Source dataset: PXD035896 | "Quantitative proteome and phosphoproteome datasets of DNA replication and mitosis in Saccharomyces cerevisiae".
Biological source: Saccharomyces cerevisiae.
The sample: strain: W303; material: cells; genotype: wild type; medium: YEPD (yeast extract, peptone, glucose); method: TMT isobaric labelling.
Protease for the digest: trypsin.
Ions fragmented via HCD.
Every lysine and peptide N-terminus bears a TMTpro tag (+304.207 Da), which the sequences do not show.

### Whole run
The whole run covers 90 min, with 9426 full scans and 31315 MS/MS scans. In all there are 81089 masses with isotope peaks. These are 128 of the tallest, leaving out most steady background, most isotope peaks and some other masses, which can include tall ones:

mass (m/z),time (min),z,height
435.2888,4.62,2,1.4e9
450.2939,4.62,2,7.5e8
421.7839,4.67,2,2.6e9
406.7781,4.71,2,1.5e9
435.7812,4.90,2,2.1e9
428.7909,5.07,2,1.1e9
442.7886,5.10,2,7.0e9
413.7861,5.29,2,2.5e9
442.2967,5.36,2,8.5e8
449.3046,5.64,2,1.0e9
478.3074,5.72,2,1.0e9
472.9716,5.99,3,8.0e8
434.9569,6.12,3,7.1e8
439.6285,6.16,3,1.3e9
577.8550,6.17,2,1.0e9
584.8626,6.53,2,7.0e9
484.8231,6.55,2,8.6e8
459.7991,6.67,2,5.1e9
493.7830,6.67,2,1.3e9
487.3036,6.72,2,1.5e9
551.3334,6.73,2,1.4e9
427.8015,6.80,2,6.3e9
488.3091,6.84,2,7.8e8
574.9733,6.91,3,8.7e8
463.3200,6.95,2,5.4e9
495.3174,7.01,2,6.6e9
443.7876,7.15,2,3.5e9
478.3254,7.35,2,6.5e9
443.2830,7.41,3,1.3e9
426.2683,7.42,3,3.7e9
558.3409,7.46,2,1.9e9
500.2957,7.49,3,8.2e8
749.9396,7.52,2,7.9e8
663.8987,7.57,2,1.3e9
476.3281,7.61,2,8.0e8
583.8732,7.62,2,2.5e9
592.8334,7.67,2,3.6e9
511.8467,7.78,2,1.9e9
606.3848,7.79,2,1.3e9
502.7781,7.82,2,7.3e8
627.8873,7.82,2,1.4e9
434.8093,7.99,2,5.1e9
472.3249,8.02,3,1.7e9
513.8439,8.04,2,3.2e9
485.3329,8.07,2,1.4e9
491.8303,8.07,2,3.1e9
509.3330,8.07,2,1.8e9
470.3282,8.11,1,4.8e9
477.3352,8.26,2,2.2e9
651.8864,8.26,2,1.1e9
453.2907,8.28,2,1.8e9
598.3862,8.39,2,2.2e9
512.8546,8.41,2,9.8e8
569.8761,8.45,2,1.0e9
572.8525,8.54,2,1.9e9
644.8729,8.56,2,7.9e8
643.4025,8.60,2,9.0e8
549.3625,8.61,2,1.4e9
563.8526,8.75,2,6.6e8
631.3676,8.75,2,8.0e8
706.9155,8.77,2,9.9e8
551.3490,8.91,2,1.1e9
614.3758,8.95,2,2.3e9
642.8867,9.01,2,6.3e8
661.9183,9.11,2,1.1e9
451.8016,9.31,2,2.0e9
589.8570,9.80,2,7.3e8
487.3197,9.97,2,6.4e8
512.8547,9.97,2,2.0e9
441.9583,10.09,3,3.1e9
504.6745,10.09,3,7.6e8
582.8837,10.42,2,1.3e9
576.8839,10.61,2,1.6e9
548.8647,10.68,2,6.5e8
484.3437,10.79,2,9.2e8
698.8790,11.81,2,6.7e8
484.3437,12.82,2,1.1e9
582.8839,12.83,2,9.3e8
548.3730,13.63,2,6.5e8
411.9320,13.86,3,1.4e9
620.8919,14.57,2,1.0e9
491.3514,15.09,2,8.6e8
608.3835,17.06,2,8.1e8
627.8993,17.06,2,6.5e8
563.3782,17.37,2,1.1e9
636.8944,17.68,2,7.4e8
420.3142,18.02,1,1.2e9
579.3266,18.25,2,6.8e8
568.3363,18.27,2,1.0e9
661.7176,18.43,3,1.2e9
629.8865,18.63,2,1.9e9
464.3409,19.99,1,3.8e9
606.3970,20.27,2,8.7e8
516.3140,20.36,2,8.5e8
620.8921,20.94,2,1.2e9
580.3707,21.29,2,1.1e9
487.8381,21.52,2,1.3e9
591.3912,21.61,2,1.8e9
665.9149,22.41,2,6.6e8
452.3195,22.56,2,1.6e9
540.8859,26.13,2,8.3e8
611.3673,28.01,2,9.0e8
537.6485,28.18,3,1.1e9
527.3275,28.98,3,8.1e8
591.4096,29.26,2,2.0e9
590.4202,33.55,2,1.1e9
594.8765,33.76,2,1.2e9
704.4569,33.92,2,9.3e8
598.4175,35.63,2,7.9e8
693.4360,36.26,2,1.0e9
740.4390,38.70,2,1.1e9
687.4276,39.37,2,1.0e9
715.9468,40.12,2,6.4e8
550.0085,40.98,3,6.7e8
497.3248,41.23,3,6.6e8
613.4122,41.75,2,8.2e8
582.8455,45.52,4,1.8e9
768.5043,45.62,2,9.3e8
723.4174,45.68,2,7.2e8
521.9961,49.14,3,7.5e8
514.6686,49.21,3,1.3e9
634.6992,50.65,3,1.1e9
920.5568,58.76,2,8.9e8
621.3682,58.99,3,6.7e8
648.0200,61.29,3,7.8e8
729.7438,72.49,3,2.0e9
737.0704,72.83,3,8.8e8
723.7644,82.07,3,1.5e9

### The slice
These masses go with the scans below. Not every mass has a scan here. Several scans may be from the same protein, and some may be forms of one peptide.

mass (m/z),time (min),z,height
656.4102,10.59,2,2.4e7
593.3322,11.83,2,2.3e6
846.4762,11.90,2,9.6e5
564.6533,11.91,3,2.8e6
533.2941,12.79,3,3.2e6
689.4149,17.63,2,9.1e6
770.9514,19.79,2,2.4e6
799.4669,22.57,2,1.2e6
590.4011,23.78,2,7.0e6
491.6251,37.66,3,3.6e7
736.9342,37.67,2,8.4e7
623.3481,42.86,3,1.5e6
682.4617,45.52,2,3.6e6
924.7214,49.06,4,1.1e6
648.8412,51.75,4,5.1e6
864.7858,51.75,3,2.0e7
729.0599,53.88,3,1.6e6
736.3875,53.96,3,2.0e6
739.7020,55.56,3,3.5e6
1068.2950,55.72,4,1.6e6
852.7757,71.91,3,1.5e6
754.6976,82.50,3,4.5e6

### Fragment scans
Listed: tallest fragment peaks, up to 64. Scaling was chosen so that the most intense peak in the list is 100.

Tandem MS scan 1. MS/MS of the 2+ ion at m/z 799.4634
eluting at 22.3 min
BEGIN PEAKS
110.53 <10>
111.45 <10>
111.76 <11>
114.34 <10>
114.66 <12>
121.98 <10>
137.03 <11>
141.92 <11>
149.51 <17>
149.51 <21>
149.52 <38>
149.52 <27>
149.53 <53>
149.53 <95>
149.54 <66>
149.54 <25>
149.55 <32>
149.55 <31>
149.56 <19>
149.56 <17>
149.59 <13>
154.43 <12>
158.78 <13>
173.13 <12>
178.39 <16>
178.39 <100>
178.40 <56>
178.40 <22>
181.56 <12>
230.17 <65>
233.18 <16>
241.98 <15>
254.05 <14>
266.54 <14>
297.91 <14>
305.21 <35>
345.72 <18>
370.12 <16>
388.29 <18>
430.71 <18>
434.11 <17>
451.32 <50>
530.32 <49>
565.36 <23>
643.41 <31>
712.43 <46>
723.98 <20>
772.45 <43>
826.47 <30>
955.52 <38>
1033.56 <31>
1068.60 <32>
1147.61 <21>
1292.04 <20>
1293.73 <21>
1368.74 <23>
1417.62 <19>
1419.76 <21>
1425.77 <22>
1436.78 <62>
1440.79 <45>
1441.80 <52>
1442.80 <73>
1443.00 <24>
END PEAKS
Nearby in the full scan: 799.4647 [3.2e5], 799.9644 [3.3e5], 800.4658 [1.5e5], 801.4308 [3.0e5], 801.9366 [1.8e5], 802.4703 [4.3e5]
Assigned peaks: y1 +K at 451.32; y2 +N at 565.36; y3 +F at 712.43; y4 +N at 826.47; y5 +E at 955.52; y6 +L at 1068.60; b2 +PQ at 530.32; b3 +L at 643.41; b4 +E at 772.45; b6 +NF at 1033.56; b7 +N at 1147.61; tag ion at 305.21
Putative peptide: PQLENFNK, 99%

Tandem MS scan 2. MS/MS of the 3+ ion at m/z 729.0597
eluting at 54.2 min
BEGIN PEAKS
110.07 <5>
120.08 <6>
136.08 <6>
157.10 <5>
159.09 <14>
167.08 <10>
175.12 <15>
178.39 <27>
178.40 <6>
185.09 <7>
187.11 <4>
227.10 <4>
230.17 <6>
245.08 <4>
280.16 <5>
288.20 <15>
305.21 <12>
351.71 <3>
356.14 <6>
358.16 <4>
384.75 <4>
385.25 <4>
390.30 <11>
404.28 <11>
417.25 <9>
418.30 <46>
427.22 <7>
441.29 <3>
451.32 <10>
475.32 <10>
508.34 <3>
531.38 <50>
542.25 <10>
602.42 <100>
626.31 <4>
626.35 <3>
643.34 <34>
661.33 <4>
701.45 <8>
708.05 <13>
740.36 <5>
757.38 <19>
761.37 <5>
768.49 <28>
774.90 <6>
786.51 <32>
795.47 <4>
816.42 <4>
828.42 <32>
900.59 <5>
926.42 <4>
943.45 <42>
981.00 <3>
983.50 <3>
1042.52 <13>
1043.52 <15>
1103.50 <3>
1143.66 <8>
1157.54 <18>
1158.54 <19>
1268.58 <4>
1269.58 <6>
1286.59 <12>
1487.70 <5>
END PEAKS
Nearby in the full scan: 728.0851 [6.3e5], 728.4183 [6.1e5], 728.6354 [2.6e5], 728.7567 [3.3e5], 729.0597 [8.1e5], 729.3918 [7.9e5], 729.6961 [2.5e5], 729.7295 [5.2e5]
Assigned peaks: y1 +R at 175.12; y2 +L at 288.20; y3 +E at 417.25; y5 +PE at 643.34; y6 +N at 757.38; y7 +A at 828.42; y8 +D at 943.45; y9 +V at 1042.52; y10 +D at 1157.54; y11 +E at 1286.59; b1 +L at 418.30; b2 +L at 531.38; b3 +A at 602.42; b5 +PS at 786.51; b8 +IED at 1143.66; y5-NH3 at 626.31; y6-NH3 at 740.36; y8-NH3 at 926.42; y11-H2O at 1268.58; b5-H2O at 768.49; a1 at 390.30; int. PS-CO at 157.10; int. PS-H2O at 167.08; int. PS at 185.09; int. PE at 227.10; int. ED at 245.08; int. PEE at 356.14; int. IED at 358.16; int. PSIE at 427.22; int. PSIED at 542.25; tag ion at 305.21; y9 13C at 1043.52; y10 13C at 1158.54; y11-H2O 13C at 1269.58
Putative peptide: LLAPSIEDVDANPEELR, 99%

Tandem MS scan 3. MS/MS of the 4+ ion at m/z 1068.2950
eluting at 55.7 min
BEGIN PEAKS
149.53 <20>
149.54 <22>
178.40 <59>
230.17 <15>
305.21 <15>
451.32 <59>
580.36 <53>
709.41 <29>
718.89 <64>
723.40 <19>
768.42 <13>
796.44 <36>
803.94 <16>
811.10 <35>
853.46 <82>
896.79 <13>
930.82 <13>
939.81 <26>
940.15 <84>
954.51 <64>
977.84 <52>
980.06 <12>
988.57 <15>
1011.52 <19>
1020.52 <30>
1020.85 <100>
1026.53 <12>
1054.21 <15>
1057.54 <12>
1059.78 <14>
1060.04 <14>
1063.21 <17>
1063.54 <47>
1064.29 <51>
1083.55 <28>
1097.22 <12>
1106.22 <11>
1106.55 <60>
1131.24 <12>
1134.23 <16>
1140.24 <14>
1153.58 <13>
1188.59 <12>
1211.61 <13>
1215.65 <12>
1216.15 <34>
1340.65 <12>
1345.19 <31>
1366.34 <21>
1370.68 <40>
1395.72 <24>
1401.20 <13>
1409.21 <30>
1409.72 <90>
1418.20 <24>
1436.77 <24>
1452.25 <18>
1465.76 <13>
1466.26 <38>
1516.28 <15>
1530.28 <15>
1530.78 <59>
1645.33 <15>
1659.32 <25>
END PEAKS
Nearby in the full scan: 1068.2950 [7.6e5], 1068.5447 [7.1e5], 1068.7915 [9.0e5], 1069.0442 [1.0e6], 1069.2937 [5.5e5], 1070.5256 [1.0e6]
Assigned peaks: y1 +K at 451.32; y2 +E at 580.36; y3 +E at 709.41; y4 +S at 796.44; y5 +G at 853.46; y6 +T at 954.51; y7 +E at 1083.55; y8 +Q at 1211.61; y9 +E at 1340.65; b4 at 723.40; b10 at 1436.77; b10++ at 718.89; b11++ +V at 768.42; b12++ +A at 803.94; b19++ at 1215.65; b21+++ +EE at 896.79; b22++ +E at 1409.21; b22+++ at 939.81; b23++ +I at 1465.76; b24++ +E at 1530.28; b24+++ at 1020.52; b25+++ +Q at 1063.21; b26+++ +E at 1106.22; tag ion at 305.21; b22+++ 13C at 940.15; b24+++ 13C at 1020.85; b25+++ 13C at 1063.54; b22++ 13C at 1409.72; b23++ 13C at 1466.26
Putative peptide: VFGDRELTVDVAVIRPENDEEEIEQETGSEEK, 99%

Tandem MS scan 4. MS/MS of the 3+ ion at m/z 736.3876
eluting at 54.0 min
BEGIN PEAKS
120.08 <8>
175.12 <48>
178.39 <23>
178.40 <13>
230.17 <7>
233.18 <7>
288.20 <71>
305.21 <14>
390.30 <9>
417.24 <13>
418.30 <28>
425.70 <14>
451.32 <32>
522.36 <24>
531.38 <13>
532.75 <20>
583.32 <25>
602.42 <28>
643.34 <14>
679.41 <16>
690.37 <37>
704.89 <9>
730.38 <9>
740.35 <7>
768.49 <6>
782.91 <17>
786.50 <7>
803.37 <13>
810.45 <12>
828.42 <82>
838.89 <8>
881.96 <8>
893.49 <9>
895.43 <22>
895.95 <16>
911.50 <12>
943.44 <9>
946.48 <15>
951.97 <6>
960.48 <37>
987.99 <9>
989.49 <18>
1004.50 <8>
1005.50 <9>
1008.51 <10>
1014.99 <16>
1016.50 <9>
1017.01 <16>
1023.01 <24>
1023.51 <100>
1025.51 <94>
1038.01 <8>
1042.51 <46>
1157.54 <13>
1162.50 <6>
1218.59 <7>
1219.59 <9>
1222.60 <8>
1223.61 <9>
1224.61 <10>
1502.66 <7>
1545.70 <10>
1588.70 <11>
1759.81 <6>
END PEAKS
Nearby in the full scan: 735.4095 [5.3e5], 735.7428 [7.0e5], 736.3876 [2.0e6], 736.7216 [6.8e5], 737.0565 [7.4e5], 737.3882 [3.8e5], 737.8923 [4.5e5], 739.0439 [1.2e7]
Against scan 2, this peptide measures about 21.98 Da heavier. Shared peaks include scan 2's y1, y2, y3, y5, y7, y8, y9 and y10.
Assigned peaks: y1 +R at 175.12; y2 +L at 288.20; y3 +E at 417.24; y5 +PE at 643.34; y7 +AN at 828.42; y8 +D at 943.44; y9 +V at 1042.51; y10 +D at 1157.54; y14++ at 803.37; y15++ +A at 838.89; y16++ +L at 895.43; b1 +L at 418.30; b2 +L at 531.38; b3 +A at 602.42; b5 +PS at 786.50; y6-NH3 at 740.35; y14-NH3 at 1588.70; b5-H2O at 768.49; a1 at 390.30; parent-H2O+++ at 730.38; tag ion at 305.21
Putative peptide: LLAPSIEDVDANPEELR with a sodium ion in place of a proton (+21.982 Da) (unlocalised), 90%

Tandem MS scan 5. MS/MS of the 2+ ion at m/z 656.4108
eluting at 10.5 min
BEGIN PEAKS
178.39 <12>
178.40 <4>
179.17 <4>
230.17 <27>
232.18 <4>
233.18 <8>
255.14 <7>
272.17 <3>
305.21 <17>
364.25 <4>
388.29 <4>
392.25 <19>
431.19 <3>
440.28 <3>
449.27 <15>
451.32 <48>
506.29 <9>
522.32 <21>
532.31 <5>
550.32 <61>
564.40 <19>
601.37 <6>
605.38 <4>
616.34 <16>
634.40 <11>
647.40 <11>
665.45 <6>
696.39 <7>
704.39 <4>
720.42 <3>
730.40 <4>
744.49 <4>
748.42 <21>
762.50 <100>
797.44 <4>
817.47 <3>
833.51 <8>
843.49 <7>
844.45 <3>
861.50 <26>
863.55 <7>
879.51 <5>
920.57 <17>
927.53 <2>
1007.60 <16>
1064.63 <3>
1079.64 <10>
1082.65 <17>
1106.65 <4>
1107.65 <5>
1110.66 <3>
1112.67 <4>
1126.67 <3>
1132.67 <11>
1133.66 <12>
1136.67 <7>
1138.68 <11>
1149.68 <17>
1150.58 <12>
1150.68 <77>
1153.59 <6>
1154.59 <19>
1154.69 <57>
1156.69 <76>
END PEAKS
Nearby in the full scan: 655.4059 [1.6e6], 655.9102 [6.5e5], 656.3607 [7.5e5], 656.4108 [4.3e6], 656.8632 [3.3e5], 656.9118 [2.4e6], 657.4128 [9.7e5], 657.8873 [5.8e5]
Assigned peaks: y1 +K at 451.32; y2 +L at 564.40; y3 +T at 665.45; y4 +P at 762.50; y5 +T at 863.55; y6 +G at 920.57; b1 +S at 392.25; b2 +G at 449.27; b3 +T at 550.32; b5 +PT at 748.42; b6 +L at 861.50; y4-H2O at 744.49; b3-H2O at 532.31; b5-H2O at 730.40; b6-H2O at 843.49; a1 at 364.25; a3 at 522.32; a5 at 720.42; a6 at 833.51; parent-H2O++ at 647.40; tag ion at 305.21
Putative peptide: SGTPTLK, 99%

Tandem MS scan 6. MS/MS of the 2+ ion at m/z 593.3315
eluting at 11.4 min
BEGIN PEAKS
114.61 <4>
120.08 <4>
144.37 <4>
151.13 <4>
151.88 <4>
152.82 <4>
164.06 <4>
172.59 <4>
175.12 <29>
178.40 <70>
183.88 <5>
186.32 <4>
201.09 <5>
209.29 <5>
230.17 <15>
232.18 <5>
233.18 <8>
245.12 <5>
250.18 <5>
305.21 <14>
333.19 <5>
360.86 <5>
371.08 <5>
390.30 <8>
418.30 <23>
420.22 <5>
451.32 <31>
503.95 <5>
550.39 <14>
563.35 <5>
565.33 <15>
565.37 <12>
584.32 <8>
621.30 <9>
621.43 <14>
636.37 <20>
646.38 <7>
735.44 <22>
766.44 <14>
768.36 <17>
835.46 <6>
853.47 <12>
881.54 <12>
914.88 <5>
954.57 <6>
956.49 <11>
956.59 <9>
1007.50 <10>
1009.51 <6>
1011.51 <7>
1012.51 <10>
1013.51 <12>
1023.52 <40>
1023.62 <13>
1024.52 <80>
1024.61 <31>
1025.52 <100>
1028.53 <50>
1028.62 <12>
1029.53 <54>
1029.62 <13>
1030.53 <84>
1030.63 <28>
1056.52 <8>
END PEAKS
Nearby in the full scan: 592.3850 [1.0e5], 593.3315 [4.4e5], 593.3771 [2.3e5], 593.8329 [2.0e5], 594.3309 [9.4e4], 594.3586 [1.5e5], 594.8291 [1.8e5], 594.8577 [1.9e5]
Assigned peaks: y1 +R at 175.12; y3 +AS at 333.19; y4 +S at 420.22; y6 +SN at 621.30; y7 +F at 768.36; b1 +L at 418.30; b2 +F at 565.37; b4 +SN at 766.44; b5 +S at 853.47; y2-NH3 at 245.12; b5-H2O at 835.46; a1 at 390.30; parent-H2O++ at 584.32; imm. F at 120.08; tag ion at 305.21
Putative peptide: LFSNSASR, 90%

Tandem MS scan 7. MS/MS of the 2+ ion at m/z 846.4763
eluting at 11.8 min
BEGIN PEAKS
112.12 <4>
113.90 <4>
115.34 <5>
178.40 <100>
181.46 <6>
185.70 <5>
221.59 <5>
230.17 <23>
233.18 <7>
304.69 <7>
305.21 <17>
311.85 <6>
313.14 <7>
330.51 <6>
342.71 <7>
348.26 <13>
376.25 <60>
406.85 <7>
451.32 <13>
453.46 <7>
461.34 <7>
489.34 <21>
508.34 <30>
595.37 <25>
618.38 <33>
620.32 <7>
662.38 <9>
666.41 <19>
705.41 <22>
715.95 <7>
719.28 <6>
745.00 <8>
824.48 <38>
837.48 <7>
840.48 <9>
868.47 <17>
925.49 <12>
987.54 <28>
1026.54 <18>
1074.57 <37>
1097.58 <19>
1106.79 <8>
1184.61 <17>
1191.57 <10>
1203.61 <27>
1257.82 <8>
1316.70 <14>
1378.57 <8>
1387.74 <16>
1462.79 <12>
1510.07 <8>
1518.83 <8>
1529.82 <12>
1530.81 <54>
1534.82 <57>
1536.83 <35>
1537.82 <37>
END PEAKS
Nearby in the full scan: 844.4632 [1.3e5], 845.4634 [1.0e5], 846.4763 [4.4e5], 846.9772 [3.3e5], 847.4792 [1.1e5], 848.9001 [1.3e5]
Assigned peaks: y1 +K at 451.32; y2 +G at 508.34; y3 +S at 595.37; y4 +A at 666.41; y6 +GT at 824.48; y7 +Y at 987.54; y8 +S at 1074.57; y9 +E at 1203.61; y10 +I at 1316.70; b1 +A at 376.25; b2 +I at 489.34; b3 +E at 618.38; b4 +S at 705.41; b5 +Y at 868.47; b6 +G at 925.49; b7 +T at 1026.54; b8 +A at 1097.58; b9 +S at 1184.61; a1 at 348.26; a2 at 461.34; a5 at 840.48; parent-H2O++ at 837.48; tag ion at 305.21
Putative peptide: AIESYGTASGK, 99%

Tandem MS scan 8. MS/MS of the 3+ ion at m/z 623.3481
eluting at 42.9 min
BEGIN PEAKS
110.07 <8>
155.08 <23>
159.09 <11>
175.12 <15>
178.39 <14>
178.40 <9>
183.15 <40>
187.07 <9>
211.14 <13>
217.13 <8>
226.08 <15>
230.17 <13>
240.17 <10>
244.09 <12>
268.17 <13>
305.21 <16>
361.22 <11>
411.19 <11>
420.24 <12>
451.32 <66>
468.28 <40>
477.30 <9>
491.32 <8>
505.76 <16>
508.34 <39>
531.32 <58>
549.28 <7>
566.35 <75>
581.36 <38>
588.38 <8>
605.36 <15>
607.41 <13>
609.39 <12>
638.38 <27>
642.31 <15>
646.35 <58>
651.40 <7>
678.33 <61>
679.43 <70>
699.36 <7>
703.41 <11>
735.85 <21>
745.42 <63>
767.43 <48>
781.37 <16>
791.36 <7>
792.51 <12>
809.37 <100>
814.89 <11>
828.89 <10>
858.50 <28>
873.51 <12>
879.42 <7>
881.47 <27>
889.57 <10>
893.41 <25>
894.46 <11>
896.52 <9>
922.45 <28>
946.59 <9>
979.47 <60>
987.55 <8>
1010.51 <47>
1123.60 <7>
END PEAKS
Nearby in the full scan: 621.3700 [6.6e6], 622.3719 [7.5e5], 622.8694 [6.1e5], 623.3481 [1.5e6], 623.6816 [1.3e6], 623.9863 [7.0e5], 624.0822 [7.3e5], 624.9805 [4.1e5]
Assigned peaks: y1 +R at 175.12; y3 +SV at 361.22; y5 +GI at 531.32; y6 +D at 646.35; y7 +V at 745.42; y8 +L at 858.50; y9 +E at 987.55; b1 +Y at 468.28; b2 +I at 581.36; b3 +G at 638.38; b4 +E at 767.43; b5 +N at 881.47; b6 +E at 1010.51; b7 +L at 1123.60; tag ion at 305.21
Putative peptide: YIGENELVDGISVR, 90%

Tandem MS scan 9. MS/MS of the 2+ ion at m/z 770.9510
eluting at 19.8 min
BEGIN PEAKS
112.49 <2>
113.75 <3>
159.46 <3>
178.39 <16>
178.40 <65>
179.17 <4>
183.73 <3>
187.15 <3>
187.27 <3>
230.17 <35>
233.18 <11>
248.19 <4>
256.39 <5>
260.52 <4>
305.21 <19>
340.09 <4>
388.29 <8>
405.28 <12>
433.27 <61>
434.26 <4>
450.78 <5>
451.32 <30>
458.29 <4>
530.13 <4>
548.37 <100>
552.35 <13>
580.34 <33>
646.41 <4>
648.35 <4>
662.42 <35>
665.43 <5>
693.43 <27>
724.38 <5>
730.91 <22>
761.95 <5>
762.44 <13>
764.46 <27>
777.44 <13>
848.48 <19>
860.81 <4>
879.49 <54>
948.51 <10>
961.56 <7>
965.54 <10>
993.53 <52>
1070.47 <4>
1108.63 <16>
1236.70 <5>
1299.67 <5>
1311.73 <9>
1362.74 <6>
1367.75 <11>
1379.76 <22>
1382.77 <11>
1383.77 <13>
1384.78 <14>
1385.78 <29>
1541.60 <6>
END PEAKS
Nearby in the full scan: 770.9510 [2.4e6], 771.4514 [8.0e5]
Assigned peaks: y1 +K at 451.32; y2 +P at 548.37; y3 +N at 662.42; y4 +D at 777.44; y5 +A at 848.48; y6 +L at 961.56; y7 +F at 1108.63; b1 +Q at 433.27; b2 +F at 580.34; b3 +L at 693.43; b4 +A at 764.46; b5 +D at 879.49; b6 +N at 993.53; a1 at 405.28; a2 at 552.35; a3 at 665.43; a6 at 965.54; parent-H2O++ at 761.95; parent-NH3++ at 762.44; tag ion at 305.21
Putative peptide: QFLADNPK, 99%

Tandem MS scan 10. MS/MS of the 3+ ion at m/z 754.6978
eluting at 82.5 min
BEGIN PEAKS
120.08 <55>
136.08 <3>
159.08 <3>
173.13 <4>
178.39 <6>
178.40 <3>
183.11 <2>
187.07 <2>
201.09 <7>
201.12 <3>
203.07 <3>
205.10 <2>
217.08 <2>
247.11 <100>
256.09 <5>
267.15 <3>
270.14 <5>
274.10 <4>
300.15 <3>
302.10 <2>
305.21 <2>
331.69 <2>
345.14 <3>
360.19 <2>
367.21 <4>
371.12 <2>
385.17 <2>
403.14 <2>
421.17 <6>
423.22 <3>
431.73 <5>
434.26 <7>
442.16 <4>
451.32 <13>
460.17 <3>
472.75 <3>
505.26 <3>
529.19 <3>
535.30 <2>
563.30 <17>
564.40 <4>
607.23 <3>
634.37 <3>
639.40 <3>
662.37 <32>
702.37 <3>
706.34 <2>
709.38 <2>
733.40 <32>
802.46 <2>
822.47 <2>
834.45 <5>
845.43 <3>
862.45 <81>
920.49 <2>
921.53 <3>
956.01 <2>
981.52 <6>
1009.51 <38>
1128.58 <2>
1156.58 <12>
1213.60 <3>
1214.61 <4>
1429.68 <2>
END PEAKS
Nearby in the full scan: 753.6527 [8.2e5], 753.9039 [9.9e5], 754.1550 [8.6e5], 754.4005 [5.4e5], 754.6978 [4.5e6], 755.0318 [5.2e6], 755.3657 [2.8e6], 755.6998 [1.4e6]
Assigned peaks: y2 +PM at 247.11; y3 +L at 360.19; b1 +E at 434.26; b2 +E at 563.30; b3 +V at 662.37; b4 +A at 733.40; b5 +E at 862.45; b6 +F at 1009.51; b7 +F at 1156.58; b8 +G at 1213.60; b10 +TD at 1429.68; a2 at 535.30; a3 at 634.37; a5 at 834.45; a6 at 981.52; a7 at 1128.58; int. GT at 159.08; int. SI-CO at 173.13; int. SI-H2O at 183.11; int. DA at 187.07; int. AE at 201.09; int. SI at 201.12; int. DS at 203.07; int. FG at 205.10; int. TD at 217.08; int. GTD-H2O at 256.09; int. GTD at 274.10; int. EVA at 300.15; int. DAD at 302.10; int. GTDA at 345.14; int. TDAD at 403.14; int. FGTD at 421.17; imm. F at 120.08; tag ion at 305.21; b8 13C at 1214.61
Putative peptide: EEVAEFFGTDADSISLPM, 99%

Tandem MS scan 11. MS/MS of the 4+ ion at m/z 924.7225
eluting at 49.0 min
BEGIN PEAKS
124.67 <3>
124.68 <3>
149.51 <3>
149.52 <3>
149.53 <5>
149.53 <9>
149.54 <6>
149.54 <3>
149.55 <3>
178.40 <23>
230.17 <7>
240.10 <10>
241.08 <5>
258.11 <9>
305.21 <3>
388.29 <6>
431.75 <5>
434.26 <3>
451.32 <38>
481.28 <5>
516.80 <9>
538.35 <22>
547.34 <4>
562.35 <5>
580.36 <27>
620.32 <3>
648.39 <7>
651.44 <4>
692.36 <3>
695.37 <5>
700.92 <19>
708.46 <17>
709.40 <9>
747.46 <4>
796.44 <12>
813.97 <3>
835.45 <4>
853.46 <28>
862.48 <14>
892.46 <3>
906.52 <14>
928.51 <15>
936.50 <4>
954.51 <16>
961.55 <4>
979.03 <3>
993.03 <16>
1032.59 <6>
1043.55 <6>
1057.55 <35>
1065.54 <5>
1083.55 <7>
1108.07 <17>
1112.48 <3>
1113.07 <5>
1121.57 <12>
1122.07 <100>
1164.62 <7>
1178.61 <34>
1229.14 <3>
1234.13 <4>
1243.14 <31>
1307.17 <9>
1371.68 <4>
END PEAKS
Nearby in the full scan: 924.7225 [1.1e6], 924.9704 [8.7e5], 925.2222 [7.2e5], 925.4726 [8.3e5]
Against scan 3, this peptide measures about 574.29 Da lighter. Recurring here: that scan's y1, y2, y3, y4, y5, y6 and y7. Shifted by that mass, divided by the ion's charge: scan 3's b10 to 862.48 (b5 here), b19++ to 928.51 (b14++ here), b22++ to 1122.07 (b17++ here), b23++ to 1178.61 (b18++ here), b24++ to 1243.14 (b19++ here).
Assigned peaks: y1 +K at 451.32; y2 +E at 580.36; y3 +E at 709.40; y4 +S at 796.44; y5 +G at 853.46; y6 +T at 954.51; y7 +E at 1083.55; b1 +E at 434.26; b2 +L at 547.34; b3 +T at 648.39; b4 +V at 747.46; b5 +D at 862.48; b6 +V at 961.55; b7 +A at 1032.59; b10++ +VIR at 700.92; b12++ +PE at 813.97; b14++ +ND at 928.51; b15++ +E at 993.03; b16++ +E at 1057.55; b17++ +E at 1122.07; b18++ +I at 1178.61; b19++ +E at 1243.14; b20++ +Q at 1307.17; b21++ +E at 1371.68; y2-H2O at 562.35; y5-H2O at 835.45; y6-H2O at 936.50; y7-H2O at 1065.54; b17-H2O++ at 1113.07; b19-H2O++ at 1234.13; int. EQ-H2O at 240.10; int. EQ at 258.11; tag ion at 305.21
Putative peptide: ELTVDVAVIRPENDEEEIEQETGSEEK, 99%

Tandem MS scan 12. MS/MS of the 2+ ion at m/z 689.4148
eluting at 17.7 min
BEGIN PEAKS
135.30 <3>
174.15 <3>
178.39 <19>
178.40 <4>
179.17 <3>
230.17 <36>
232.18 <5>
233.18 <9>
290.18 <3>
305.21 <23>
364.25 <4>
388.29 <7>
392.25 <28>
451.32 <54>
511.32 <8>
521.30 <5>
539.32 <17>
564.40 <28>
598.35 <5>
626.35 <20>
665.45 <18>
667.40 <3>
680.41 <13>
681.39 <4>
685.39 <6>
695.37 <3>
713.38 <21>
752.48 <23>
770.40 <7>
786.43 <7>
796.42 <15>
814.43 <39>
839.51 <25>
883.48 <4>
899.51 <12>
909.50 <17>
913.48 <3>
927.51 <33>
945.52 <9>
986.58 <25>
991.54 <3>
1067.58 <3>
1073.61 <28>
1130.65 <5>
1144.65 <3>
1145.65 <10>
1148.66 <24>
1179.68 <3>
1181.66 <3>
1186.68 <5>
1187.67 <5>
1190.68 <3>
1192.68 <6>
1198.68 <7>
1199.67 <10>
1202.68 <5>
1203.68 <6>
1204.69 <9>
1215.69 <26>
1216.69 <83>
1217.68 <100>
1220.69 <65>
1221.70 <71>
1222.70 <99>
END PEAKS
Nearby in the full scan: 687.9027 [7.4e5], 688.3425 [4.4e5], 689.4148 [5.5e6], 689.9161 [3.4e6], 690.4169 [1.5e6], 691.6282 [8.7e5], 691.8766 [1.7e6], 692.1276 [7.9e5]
Assigned peaks: y1 +K at 451.32; y2 +L at 564.40; y3 +T at 665.45; y4 +S at 752.48; y5 +S at 839.51; y6 +F at 986.58; b1 +S at 392.25; b2 +F at 539.32; b3 +S at 626.35; b4 +S at 713.38; b5 +T at 814.43; b6 +L at 927.51; b2-H2O at 521.30; b4-H2O at 695.37; b5-H2O at 796.42; b6-H2O at 909.50; a1 at 364.25; a2 at 511.32; a3 at 598.35; a4 at 685.39; a5 at 786.43; a6 at 899.51; parent-H2O++ at 680.41; tag ion at 305.21
Putative peptide: SFSSTLK, 99%

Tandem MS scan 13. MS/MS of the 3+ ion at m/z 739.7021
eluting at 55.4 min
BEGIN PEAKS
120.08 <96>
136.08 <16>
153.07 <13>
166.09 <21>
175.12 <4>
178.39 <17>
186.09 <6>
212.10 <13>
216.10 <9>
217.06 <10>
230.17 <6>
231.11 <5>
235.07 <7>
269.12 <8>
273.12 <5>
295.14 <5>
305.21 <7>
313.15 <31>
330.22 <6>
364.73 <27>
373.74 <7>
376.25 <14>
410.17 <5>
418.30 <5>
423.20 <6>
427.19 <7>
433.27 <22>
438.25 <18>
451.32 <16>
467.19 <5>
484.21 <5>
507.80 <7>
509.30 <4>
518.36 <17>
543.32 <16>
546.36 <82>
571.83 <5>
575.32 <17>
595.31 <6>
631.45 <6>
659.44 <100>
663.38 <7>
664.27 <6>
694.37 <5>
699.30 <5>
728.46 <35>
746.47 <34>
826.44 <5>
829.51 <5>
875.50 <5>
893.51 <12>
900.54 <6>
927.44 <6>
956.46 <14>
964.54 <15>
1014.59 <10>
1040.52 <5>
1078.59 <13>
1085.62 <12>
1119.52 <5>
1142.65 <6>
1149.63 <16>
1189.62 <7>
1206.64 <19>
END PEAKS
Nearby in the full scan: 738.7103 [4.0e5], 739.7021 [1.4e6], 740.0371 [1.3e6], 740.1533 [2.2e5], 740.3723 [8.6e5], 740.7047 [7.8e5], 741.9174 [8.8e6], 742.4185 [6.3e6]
Assigned peaks: y1 +F at 166.09; y2 +F at 313.15; y6 at 699.30; b1 +A at 376.25; b2 +G at 433.27; b3 +L at 546.36; b4 +L at 659.44; b5 +S at 746.47; b6 +M(ox) at 893.51; b7 +A at 964.54; b8 +N at 1078.59; b9 +A at 1149.63; b10 +G at 1206.64; y3-H2O at 423.20; b5-H2O at 728.46; b6-CH4SO at 829.51; b6-H2O at 875.50; b7-CH4SO at 900.54; b8-CH4SO at 1014.59; b9-CH4SO at 1085.62; b10-CH4SO at 1142.65; b10-NH3 at 1189.62; a3 at 518.36; a4 at 631.45; int. AN at 186.09; int. PN at 212.10; int. NT at 216.10; int. SM(ox)-H2O at 217.06; int. SM(ox) at 235.07; int. GPN at 269.12; int. TNG at 273.12; int. PNTN at 427.19; int. PNTNG at 484.21; imm. F at 120.08; tag ion at 305.21
Putative peptide: AGLLSM(ox)ANAGPNTNGSQFF, 99%

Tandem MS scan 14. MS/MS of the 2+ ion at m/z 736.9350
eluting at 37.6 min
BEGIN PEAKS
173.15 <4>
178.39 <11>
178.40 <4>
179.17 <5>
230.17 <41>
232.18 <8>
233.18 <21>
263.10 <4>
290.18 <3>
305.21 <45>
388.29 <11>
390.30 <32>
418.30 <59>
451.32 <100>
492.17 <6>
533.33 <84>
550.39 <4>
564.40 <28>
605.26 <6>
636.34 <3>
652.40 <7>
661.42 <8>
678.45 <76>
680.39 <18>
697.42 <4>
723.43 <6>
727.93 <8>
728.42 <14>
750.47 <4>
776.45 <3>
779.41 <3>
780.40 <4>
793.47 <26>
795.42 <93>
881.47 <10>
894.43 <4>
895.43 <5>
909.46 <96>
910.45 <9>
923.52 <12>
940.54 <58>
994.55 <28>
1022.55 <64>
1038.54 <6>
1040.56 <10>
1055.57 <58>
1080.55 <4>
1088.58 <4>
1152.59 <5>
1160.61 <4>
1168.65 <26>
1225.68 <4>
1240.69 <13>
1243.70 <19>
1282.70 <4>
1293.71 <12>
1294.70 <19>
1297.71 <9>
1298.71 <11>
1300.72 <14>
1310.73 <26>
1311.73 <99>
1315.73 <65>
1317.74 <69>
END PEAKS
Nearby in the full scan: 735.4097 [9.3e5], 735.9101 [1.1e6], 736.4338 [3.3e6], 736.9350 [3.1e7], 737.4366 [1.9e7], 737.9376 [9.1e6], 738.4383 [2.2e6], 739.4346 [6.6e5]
Assigned peaks: y1 +K at 451.32; y2 +I at 564.40; y3 +N at 678.45; y4 +D at 793.47; y5 +F at 940.54; y6 +D at 1055.57; b1 +I at 418.30; b2 +D at 533.33; b3 +F at 680.39; b4 +D at 795.42; b5 +N at 909.46; b6 +I at 1022.55; y3-NH3 at 661.42; y4-NH3 at 776.45; y5-NH3 at 923.52; y6-NH3 at 1038.54; a1 at 390.30; a3 at 652.40; a5 at 881.47; a6 at 994.55; parent-H2O++ at 727.93; parent-NH3++ at 728.42; int. DF at 263.10; int. DFDN at 492.17; tag ion at 305.21
Putative peptide: IDFDNIK, 99%

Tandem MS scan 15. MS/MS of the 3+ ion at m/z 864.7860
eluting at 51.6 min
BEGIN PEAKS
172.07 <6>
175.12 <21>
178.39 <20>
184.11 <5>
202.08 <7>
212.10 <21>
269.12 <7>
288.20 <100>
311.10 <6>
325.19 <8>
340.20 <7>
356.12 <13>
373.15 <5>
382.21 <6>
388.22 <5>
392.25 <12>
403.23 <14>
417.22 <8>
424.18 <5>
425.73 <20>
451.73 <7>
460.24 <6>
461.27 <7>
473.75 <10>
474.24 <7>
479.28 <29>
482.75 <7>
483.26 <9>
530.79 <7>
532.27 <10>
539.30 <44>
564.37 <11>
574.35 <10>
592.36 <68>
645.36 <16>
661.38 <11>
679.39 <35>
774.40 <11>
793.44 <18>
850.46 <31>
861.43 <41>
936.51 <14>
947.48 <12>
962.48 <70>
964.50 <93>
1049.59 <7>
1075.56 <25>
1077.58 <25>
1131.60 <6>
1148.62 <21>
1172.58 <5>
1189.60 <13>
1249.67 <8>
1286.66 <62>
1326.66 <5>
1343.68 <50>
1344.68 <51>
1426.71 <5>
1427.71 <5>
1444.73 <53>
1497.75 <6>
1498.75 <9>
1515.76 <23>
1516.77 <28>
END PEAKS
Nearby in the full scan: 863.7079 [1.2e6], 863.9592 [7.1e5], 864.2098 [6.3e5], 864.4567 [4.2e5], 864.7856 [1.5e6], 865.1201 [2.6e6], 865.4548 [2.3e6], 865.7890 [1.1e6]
Assigned peaks: y1 +R at 175.12; y2 +L at 288.20; y3 +D at 403.23; y4 +E at 532.27; y5 +I at 645.36; y6 +E at 774.40; y7 +S at 861.43; y8 +T at 962.48; y9 +L at 1075.56; y10 +N at 1189.60; y11 +P at 1286.66; y12 +G at 1343.68; y13 +T at 1444.73; y14 +A at 1515.76; b1 +S at 392.25; b2 +S at 479.28; b3 +I at 592.36; b4 +S at 679.39; b5 +N at 793.44; b6 +G at 850.46; b7 +N at 964.50; b8 +L at 1077.58; b9 +A at 1148.62; b10 +T at 1249.67; y10-NH3 at 1172.58; y12-NH3 at 1326.66; y13-H2O at 1426.71; y13-NH3 at 1427.71; y14-H2O at 1497.75; b2-H2O at 461.27; b3-H2O at 574.35; b4-H2O at 661.38; b7-NH3 at 947.48; b9-NH3 at 1131.60; a3 at 564.37; a7 at 936.51; a8 at 1049.59; int. NG at 172.07; int. PN-CO at 184.11; int. SN at 202.08; int. PN at 212.10; int. GPN at 269.12; int. PNL at 325.19; int. SNGN at 373.15; int. GPNL at 382.21; y12 13C at 1344.68; y14-H2O 13C at 1498.75; y14 13C at 1516.77
Putative peptide: SSISNGNLATGPNLTSEIEDLR, 99%

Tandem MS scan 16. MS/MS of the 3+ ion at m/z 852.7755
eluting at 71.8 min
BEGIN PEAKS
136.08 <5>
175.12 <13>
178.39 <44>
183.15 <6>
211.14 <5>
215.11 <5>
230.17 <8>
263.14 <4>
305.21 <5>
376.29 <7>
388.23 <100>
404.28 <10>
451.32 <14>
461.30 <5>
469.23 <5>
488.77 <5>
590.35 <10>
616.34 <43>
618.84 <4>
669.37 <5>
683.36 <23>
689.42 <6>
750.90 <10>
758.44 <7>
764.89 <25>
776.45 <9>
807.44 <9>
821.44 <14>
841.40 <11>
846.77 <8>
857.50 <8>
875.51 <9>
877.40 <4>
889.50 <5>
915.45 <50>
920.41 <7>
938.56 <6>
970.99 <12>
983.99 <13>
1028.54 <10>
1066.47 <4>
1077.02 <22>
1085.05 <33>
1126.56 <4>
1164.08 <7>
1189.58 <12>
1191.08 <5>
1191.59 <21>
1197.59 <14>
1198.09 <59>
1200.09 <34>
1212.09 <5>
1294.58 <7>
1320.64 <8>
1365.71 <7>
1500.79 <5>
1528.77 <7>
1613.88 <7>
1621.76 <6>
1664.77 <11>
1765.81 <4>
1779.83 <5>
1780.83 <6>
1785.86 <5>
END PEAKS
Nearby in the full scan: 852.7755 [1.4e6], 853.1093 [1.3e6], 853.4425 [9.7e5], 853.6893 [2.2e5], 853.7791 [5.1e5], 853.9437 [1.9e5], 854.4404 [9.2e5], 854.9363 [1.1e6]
Assigned peaks: none made
Putative peptide: unknown

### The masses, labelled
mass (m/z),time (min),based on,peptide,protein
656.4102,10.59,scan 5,SGTPTLK,NUP1
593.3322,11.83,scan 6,LFSNSASR,CPR3
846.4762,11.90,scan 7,AIESYGTASGK,CPR3
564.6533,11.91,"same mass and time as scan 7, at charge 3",AIESYGTASGK,CPR3
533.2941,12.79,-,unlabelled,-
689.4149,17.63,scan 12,SFSSTLK,NUP1
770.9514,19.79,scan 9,QFLADNPK,SAM4
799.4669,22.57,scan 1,PQLENFNK,SAM4
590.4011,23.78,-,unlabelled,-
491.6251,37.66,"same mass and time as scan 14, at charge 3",IDFDNIK,SBP1
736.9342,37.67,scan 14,IDFDNIK,SBP1
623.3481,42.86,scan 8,YIGENELVDGISVR,MIC26
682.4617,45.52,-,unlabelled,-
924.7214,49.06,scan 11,ELTVDVAVIRPENDEEEIEQETGSEEK,SBP1
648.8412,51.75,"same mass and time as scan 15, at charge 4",SSISNGNLATGPNLTSEIEDLR,NUP1
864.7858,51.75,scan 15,SSISNGNLATGPNLTSEIEDLR,NUP1
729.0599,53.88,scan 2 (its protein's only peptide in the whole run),LLAPSIEDVDANPEELR,AIR1 (rests on one peptide)
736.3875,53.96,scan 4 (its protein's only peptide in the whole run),LLAPSIEDVDANPEELR with a sodium ion in place of a proton (+21.982 Da) (unlocalised),AIR1 (rests on one peptide)
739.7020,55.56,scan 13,AGLLSM(ox)ANAGPNTNGSQFF,CPR3
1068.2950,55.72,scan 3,VFGDRELTVDVAVIRPENDEEEIEQETGSEEK,SBP1
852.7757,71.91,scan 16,unlabelled,-
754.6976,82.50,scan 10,EEVAEFFGTDADSISLPM,SBP1

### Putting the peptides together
- Scans 1 and 9: 2 peptides of Homocysteine S-methyltransferase 2 (SAM4, Q08985). These scans cover residues 8-15 and 156-163 of its 325 residues.
- Scans 3, 10, 11 and 14: 4 peptides of Single-stranded nucleic acid-binding protein (SBP1, P10080). These scans cover residues 93-99, 200-217 and 261-292 of its 294 residues.
- Scans 5, 12 and 15: 3 peptides of Nucleoporin NUP1 (NUP1, P20676). These scans cover residues 18-24, 249-270 and 311-317 of its 1076 residues.
- Scans 6, 7 and 13: 3 peptides of Peptidyl-prolyl cis-trans isomerase C, mitochondrial (CPR3, P25719). These scans cover residues 12-19, 113-131 and 159-169 of its 182 residues.